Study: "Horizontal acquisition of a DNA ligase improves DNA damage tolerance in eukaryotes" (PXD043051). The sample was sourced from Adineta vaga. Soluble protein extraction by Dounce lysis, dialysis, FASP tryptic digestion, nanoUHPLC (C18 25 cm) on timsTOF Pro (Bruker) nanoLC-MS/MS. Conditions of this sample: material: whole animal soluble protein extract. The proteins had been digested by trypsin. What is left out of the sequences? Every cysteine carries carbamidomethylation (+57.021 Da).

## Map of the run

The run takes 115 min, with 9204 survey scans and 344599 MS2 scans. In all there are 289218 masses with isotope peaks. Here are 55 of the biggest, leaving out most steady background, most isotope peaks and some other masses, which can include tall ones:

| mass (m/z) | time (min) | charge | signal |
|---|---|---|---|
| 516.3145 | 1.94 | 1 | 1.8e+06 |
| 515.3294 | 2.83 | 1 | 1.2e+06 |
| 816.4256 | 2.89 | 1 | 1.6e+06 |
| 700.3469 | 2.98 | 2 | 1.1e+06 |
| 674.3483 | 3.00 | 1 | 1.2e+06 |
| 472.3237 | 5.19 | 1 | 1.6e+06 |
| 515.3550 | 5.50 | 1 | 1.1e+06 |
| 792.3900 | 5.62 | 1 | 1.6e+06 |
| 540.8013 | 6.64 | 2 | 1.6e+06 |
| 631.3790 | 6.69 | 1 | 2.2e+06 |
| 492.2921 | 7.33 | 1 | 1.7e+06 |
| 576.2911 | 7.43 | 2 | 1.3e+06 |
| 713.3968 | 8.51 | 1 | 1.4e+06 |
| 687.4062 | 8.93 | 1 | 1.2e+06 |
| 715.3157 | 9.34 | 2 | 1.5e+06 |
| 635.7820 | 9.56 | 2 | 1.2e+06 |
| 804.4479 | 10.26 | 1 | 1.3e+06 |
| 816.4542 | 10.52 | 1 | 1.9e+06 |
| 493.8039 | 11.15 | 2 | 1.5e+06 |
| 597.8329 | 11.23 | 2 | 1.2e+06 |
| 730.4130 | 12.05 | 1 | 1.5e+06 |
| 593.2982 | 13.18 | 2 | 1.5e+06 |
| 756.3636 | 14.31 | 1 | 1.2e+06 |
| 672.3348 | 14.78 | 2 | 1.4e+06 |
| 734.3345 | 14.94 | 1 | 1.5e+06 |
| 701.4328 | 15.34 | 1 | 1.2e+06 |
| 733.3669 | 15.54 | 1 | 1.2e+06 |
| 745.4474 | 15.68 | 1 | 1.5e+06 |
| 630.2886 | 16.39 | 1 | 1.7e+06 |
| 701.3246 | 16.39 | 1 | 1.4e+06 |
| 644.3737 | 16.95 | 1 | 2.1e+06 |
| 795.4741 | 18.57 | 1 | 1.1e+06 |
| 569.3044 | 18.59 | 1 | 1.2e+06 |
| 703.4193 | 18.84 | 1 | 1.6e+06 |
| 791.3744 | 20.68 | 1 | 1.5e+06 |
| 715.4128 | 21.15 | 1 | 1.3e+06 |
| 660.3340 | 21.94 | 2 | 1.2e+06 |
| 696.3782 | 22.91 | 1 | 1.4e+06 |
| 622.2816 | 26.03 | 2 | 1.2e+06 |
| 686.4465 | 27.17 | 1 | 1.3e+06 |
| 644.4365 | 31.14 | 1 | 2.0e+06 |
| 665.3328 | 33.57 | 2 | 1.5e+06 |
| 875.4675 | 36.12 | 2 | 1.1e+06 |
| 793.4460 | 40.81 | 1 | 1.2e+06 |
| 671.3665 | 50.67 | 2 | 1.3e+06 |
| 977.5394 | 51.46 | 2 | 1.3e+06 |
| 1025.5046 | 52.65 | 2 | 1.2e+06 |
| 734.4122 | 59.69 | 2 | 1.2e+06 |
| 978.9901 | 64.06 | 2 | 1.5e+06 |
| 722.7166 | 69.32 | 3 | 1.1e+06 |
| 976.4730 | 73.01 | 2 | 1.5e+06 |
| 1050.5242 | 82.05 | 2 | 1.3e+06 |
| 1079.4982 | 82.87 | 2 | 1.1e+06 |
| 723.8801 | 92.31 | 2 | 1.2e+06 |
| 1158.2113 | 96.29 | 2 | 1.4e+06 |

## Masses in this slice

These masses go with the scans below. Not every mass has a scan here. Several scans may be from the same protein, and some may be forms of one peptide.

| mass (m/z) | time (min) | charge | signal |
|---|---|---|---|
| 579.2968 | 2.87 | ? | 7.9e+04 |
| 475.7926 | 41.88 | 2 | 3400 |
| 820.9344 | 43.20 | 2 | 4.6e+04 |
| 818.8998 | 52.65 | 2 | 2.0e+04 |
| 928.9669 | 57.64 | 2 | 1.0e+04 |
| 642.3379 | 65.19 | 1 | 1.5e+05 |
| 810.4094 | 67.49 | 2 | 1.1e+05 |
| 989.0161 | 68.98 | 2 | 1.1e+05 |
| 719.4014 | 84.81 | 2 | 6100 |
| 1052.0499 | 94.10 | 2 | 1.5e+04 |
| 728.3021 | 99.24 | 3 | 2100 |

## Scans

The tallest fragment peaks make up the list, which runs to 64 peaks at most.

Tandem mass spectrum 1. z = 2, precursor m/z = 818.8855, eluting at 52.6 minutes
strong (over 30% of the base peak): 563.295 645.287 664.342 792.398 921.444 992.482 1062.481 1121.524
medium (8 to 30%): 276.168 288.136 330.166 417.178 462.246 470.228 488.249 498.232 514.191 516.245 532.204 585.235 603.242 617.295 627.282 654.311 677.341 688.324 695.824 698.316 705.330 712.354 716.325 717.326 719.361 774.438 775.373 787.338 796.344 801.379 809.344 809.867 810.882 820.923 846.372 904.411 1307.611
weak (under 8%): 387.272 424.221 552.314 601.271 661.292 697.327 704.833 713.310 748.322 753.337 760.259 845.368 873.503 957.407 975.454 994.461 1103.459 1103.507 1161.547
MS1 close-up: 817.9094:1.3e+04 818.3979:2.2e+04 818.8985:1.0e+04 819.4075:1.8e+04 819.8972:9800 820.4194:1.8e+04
Peptide: unidentified

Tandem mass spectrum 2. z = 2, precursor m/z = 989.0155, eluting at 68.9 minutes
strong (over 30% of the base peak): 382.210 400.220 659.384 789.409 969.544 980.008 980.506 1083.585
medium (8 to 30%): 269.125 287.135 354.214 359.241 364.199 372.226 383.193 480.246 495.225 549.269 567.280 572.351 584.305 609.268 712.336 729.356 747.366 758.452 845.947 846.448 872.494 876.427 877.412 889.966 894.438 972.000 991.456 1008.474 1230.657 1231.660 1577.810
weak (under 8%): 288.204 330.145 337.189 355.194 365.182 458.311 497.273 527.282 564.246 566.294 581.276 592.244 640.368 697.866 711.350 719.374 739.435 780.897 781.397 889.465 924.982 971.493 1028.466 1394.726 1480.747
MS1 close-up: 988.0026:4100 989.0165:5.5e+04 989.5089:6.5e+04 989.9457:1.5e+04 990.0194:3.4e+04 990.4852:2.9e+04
Peptide: QASLPSYFNPNVSNVAIR
Probability correct: 99%
Other possibilities: none close
Protein: Threonylcarbamoyl-AMP synthase (EDS130_LOCUS6361, A0A814UTR1, Adineta ricciae)
Assignments:
288.20	y2 +IR
359.24	y3 +A
458.31	y4 +V
572.35	y5 +N
659.38	y6 +S
758.45	y7 +V
872.49	y8 +N
969.54	y9 +P
1083.59	y10 +N
1230.66	y11 +F
1480.75	y13 +SY
1577.81	y14 +P
789.41	y14²⁺
845.95	y15²⁺ +L
889.47	y16²⁺ +S
924.98	y17²⁺ +A
287.14	b3 +QAS
400.22	b4 +L
497.27	b5 +P
584.31	b6 +S
747.37	b7 +Y
894.44	b8 +F
1008.47	b9 +N
780.90	y14-NH3²⁺
269.13	b3-H2O
382.21	b4-H2O
383.19	b4-NH3
480.25	b5-NH3
566.29	b6-H2O
567.28	b6-NH3
729.36	b7-H2O
876.43	b8-H2O
877.41	b8-NH3
991.46	b9-NH3
372.23	a4
719.37	a7
980.01	precursor-H2O²⁺
980.51	precursor-NH3²⁺
495.23	int PSYF
609.27	int PSYFN
781.40	y14-NH3²⁺ isotope
846.45	y15²⁺ isotope
889.97	y16²⁺ isotope
1231.66	y11 isotope

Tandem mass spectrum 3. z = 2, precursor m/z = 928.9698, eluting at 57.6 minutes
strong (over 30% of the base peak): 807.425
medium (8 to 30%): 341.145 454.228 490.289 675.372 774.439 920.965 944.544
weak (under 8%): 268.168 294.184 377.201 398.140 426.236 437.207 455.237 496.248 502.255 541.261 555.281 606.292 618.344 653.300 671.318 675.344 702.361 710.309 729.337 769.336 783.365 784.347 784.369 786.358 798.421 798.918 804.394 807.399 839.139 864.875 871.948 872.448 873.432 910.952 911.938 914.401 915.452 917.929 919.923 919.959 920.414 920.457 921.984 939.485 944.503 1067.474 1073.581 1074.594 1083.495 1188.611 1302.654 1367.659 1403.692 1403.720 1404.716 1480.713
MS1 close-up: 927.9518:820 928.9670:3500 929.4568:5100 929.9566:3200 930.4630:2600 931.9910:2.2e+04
Peptide: NEPITNEN(+0.98)GLVGQLTEK
Probability correct: 85%
Other possibilities: NEPITNN(+0.98)EGLVGQLTEK 15%
Protein: Phosphatidylinositol transfer protein N-terminal domain-containing protein (JYZ213_LOCUS7086, A0A818WHG1, Adineta steineri)
Assignments (top candidate):
377.20	y3 +TEK
490.29	y4 +L
618.34	y5 +Q
675.37	y6 +G
774.44	y7 +V
944.54	y9 +GL
1188.61	y11 +EN(+0.98)
1302.65	y12 +N
1403.69	y13 +T
702.36	y13²⁺
807.43	y15²⁺ +PI
871.95	y16²⁺ +E
341.15	b3 +NEP
454.23	b4 +I
555.28	b5 +T
1083.50	b10
1367.66	b13 +VGQ
1480.71	b14 +L
798.42	y15-H2O²⁺
798.92	y15-NH3²⁺
437.21	b4-NH3
426.24	a4
919.96	precursor-H2O²⁺
920.46	precursor-NH3²⁺
872.45	y16²⁺ isotope
920.97	precursor-NH3²⁺ isotope

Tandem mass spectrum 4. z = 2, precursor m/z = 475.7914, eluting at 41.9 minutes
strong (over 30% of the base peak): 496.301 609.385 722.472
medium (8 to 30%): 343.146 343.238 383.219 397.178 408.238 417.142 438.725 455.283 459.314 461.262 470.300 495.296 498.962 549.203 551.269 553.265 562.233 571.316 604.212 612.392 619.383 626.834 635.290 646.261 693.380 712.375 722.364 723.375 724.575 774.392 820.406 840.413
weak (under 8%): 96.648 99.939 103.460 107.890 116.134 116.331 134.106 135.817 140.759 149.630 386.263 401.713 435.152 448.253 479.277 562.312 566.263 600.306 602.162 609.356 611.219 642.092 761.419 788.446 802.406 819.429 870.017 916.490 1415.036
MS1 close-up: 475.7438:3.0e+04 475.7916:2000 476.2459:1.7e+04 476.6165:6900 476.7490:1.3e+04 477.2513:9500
Peptide: DILILAHR
Probability correct: 55%
Other possibilities: none close
Protein: Phosphatidylinositol transfer protein N-terminal domain-containing protein (JYZ213_LOCUS7086, A0A818WHG1, Adineta steineri), if the peptide is right
Assignments:
383.22	y3 +AHR
496.30	y4 +L
609.39	y5 +I
722.47	y6 +L
455.28	b4
479.28	y4-NH3

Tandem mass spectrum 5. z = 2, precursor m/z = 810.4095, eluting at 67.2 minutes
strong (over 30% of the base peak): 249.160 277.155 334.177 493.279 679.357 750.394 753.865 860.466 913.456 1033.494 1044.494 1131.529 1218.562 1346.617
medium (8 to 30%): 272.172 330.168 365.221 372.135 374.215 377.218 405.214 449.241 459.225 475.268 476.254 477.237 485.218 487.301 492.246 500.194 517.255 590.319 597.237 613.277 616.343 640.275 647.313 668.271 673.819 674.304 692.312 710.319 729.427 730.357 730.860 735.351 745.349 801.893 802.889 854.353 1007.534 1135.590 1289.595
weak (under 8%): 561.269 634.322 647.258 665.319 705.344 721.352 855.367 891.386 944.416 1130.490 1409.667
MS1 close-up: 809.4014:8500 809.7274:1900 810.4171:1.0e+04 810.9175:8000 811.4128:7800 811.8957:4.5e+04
Peptide: IPNCQFMIELAQR
Probability correct: 99%
Other possibilities: none close
Protein: a variant or close relative of Threonylcarbamoyl-AMP synthase (EDS130_LOCUS6361, A0A814UTR1, Adineta ricciae)
Assignments:
374.22	y3 +AQR
487.30	y4 +L
616.34	y5 +E
729.43	y6 +I
365.22	y6²⁺
860.47	y7 +M
1007.53	y8 +F
1135.59	y9 +Q
1409.67	y11 +NC
705.34	y11²⁺
753.87	y12²⁺ +P
485.22	b4
613.28	b5 +Q
891.39	b7 +FM
745.35	y12-NH3²⁺
801.89	precursor-NH3²⁺
372.14	int PNC
500.19	int PNCQ
647.26	int PNCQF

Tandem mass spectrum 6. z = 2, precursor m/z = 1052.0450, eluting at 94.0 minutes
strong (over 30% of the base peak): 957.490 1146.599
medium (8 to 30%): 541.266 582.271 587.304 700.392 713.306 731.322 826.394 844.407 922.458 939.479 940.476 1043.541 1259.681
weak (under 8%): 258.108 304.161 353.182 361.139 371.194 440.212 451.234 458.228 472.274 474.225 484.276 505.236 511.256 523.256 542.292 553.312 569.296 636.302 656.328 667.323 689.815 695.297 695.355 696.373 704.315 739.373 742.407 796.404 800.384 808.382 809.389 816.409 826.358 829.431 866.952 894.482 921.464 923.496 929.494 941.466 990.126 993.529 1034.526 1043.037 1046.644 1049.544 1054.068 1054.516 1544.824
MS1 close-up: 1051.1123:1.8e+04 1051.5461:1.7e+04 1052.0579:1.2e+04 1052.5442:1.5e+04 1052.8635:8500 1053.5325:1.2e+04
Peptide: EQLSTGDLLPGPVTLMFER
Probability correct: 99%
Other possibilities: none close
Protein: Threonylcarbamoyl-AMP synthase (EDS130_LOCUS6361, A0A814UTR1, Adineta ricciae)
Assignments:
304.16	y2 +ER
451.23	y3 +F
582.27	y4 +M
695.36	y5 +L
796.40	y6 +T
1049.54	y9 +GPV
1146.60	y10 +P
1259.68	y11 +L
1544.82	y14 +GDL
866.95	y16²⁺ +ST
923.50	y17²⁺ +L
258.11	b2 +EQ
371.19	b3 +L
458.23	b4 +S
731.32	b7 +TGD
844.41	b8 +L
957.49	b9 +L
353.18	b3-H2O
440.21	b4-H2O
541.27	b5-H2O
713.31	b7-H2O
826.39	b8-H2O
939.48	b9-H2O
816.41	a8
929.49	a9
1043.04	precursor-H2O²⁺
1043.54	precursor-NH3²⁺
361.14	int STGD
940.48	b9-H2O isotope

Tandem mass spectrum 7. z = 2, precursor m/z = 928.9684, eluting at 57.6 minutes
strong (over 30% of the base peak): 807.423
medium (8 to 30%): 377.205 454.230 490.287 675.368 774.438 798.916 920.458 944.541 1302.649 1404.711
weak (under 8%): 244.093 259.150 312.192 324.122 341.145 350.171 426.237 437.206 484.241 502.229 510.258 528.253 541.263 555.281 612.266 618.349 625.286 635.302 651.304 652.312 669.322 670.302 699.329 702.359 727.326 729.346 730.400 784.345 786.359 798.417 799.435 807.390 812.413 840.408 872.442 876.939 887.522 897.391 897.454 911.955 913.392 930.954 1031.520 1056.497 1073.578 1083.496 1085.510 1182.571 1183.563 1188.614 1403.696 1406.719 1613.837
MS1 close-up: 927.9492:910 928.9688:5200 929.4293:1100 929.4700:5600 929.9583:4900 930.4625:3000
The same precursor as scan 3 and at about the same time. The peaks in common include that scan's y6, y7, y9, y11, y12, y13, y13²⁺ and y15²⁺.
Peptide: NEPITNEN(+0.98)GLVGQLTEK
Probability correct: 95%
Other possibilities: none close
Protein: Phosphatidylinositol transfer protein N-terminal domain-containing protein (JYZ213_LOCUS7086, A0A818WHG1, Adineta steineri)
Assignments:
377.21	y3 +TEK
490.29	y4 +L
618.35	y5 +Q
675.37	y6 +G
774.44	y7 +V
887.52	y8 +L
944.54	y9 +G
1188.61	y11 +EN(+0.98)
1302.65	y12 +N
1403.70	y13 +T
702.36	y13²⁺
1613.84	y15 +PI
807.42	y15²⁺
244.09	b2 +NE
341.15	b3 +P
454.23	b4 +I
555.28	b5 +T
669.32	b6 +N
913.39	b8 +EN(+0.98)
1083.50	b10 +GL
1182.57	b11 +V
798.42	y15-H2O²⁺
798.92	y15-NH3²⁺
324.12	b3-NH3
437.21	b4-NH3
651.30	b6-H2O
426.24	a4
920.46	precursor-NH3²⁺
312.19	int PIT
670.30	int PITNEN(+0.98)

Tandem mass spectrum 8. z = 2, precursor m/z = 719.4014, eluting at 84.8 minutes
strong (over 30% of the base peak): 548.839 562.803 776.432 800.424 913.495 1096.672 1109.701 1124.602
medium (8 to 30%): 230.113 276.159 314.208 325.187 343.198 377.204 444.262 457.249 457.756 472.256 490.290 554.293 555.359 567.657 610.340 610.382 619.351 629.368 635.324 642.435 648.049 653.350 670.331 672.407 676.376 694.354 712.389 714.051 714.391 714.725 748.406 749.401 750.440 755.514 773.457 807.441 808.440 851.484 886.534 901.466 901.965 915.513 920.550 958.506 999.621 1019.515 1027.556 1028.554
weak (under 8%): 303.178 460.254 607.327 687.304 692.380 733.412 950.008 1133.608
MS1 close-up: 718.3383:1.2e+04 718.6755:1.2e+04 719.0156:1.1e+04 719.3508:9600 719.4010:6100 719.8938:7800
Peptide: SLIPNLFYITEK
Probability correct: 99%
Other possibilities: none close
Protein: Phosphatidylinositol transfer protein N-terminal domain-containing protein (JYZ213_LOCUS7086, A0A818WHG1, Adineta steineri)
Assignments:
276.16	y2 +EK
377.20	y3 +T
490.29	y4 +I
653.35	y5 +Y
800.42	y6 +F
913.50	y7 +L
457.25	y7²⁺
1027.56	y8 +N
1124.60	y9 +P
562.80	y9²⁺
619.35	y10²⁺ +I
314.21	b3 +SLI
554.29	y9-NH3²⁺
610.34	y10-H2O²⁺
325.19	int IPN
472.26	int PNLF
635.32	int PNLFY
748.41	int PNLFYI
1028.55	y8 isotope

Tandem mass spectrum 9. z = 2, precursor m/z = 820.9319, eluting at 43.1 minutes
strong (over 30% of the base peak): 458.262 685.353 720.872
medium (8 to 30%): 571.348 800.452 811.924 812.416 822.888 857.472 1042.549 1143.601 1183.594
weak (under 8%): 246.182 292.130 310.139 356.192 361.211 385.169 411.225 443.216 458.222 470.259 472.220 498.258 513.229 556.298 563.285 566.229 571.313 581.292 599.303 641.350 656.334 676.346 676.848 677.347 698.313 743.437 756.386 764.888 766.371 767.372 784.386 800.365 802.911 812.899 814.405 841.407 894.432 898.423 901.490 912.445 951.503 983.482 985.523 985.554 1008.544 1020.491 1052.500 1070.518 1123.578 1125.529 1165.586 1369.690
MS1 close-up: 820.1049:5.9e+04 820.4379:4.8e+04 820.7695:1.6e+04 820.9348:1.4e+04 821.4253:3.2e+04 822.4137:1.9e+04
Peptide: unknown

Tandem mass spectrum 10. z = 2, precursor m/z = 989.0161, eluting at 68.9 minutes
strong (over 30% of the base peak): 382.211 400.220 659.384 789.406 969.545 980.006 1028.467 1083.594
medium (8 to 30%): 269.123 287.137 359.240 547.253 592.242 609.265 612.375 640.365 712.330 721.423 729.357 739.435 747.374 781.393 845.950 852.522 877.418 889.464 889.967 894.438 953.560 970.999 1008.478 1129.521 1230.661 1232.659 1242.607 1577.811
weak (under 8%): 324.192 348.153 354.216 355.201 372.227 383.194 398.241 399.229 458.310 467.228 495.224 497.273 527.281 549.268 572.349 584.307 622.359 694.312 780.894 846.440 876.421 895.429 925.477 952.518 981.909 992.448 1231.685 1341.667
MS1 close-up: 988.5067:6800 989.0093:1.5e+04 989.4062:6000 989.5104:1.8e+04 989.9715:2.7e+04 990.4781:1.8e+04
The same precursor as scan 2 and at about the same time. The peaks in common include that scan's y6, y9, y10, y11, y14, y14²⁺, y15²⁺ and y16²⁺.
Peptide: QASLPSYFNPNVSNVAIR
Probability correct: 99%
Other possibilities: none close
Protein: Threonylcarbamoyl-AMP synthase (EDS130_LOCUS6361, A0A814UTR1, Adineta ricciae)
Assignments:
359.24	y3 +AIR
458.31	y4 +V
572.35	y5 +N
659.38	y6 +S
969.55	y9 +PNV
1083.59	y10 +N
1230.66	y11 +F
1577.81	y14 +PSY
789.41	y14²⁺
845.95	y15²⁺ +L
889.46	y16²⁺ +S
287.14	b3 +QAS
400.22	b4 +L
497.27	b5 +P
584.31	b6 +S
747.37	b7 +Y
894.44	b8 +F
1008.48	b9 +N
952.52	y9-NH3
780.89	y14-NH3²⁺
269.12	b3-H2O
382.21	b4-H2O
383.19	b4-NH3
729.36	b7-H2O
876.42	b8-H2O
877.42	b8-NH3
372.23	a4
980.01	precursor-H2O²⁺
398.24	int NVAI
495.22	int PSYF
609.27	int PSYFN
781.39	y14-NH3²⁺ isotope
889.97	y16²⁺ isotope

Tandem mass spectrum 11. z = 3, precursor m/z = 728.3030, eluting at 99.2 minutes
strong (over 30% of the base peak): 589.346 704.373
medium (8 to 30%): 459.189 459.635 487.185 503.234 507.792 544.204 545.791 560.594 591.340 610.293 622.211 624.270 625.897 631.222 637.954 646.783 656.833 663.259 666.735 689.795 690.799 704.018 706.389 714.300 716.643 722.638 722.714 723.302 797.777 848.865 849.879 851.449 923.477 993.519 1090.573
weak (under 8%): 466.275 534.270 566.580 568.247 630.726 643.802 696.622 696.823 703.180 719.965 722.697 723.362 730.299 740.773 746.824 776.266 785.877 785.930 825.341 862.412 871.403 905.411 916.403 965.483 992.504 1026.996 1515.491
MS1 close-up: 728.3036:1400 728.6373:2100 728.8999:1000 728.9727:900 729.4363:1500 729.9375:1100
Peptide: unidentified

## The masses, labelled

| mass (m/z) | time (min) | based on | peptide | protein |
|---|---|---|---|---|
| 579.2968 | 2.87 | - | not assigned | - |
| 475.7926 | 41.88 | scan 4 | DILILAHR (uncertain) | Phosphatidylinositol transfer protein N-terminal domain-containing protein (A0A818WHG1), if the peptide is right |
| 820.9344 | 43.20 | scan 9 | not assigned | - |
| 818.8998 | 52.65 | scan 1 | not assigned | - |
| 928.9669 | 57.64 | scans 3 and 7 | NEPITNEN(+0.98)GLVGQLTEK | Phosphatidylinositol transfer protein N-terminal domain-containing protein (A0A818WHG1) |
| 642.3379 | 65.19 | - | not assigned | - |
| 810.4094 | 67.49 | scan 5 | IPNCQFMIELAQR | a variant or close relative of Threonylcarbamoyl-AMP synthase (A0A814UTR1) |
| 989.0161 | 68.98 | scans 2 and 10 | QASLPSYFNPNVSNVAIR | Threonylcarbamoyl-AMP synthase (A0A814UTR1) |
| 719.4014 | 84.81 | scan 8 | SLIPNLFYITEK | Phosphatidylinositol transfer protein N-terminal domain-containing protein (A0A818WHG1) |
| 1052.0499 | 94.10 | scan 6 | EQLSTGDLLPGPVTLMFER | Threonylcarbamoyl-AMP synthase (A0A814UTR1) |
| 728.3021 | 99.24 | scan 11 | not assigned | - |

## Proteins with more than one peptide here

- Scans 2, 5, 6 and 10: 3 peptides of Threonylcarbamoyl-AMP synthase (EDS130_LOCUS6361, A0A814UTR1, Adineta ricciae) or of its close relatives.
- Scans 3, 7 and 8: 2 peptides of Phosphatidylinositol transfer protein N-terminal domain-containing protein (JYZ213_LOCUS7086, A0A818WHG1, Adineta steineri). These scans cover residues 44-60 and 74-85 of its 273 residues. Scan 4 may belong here too.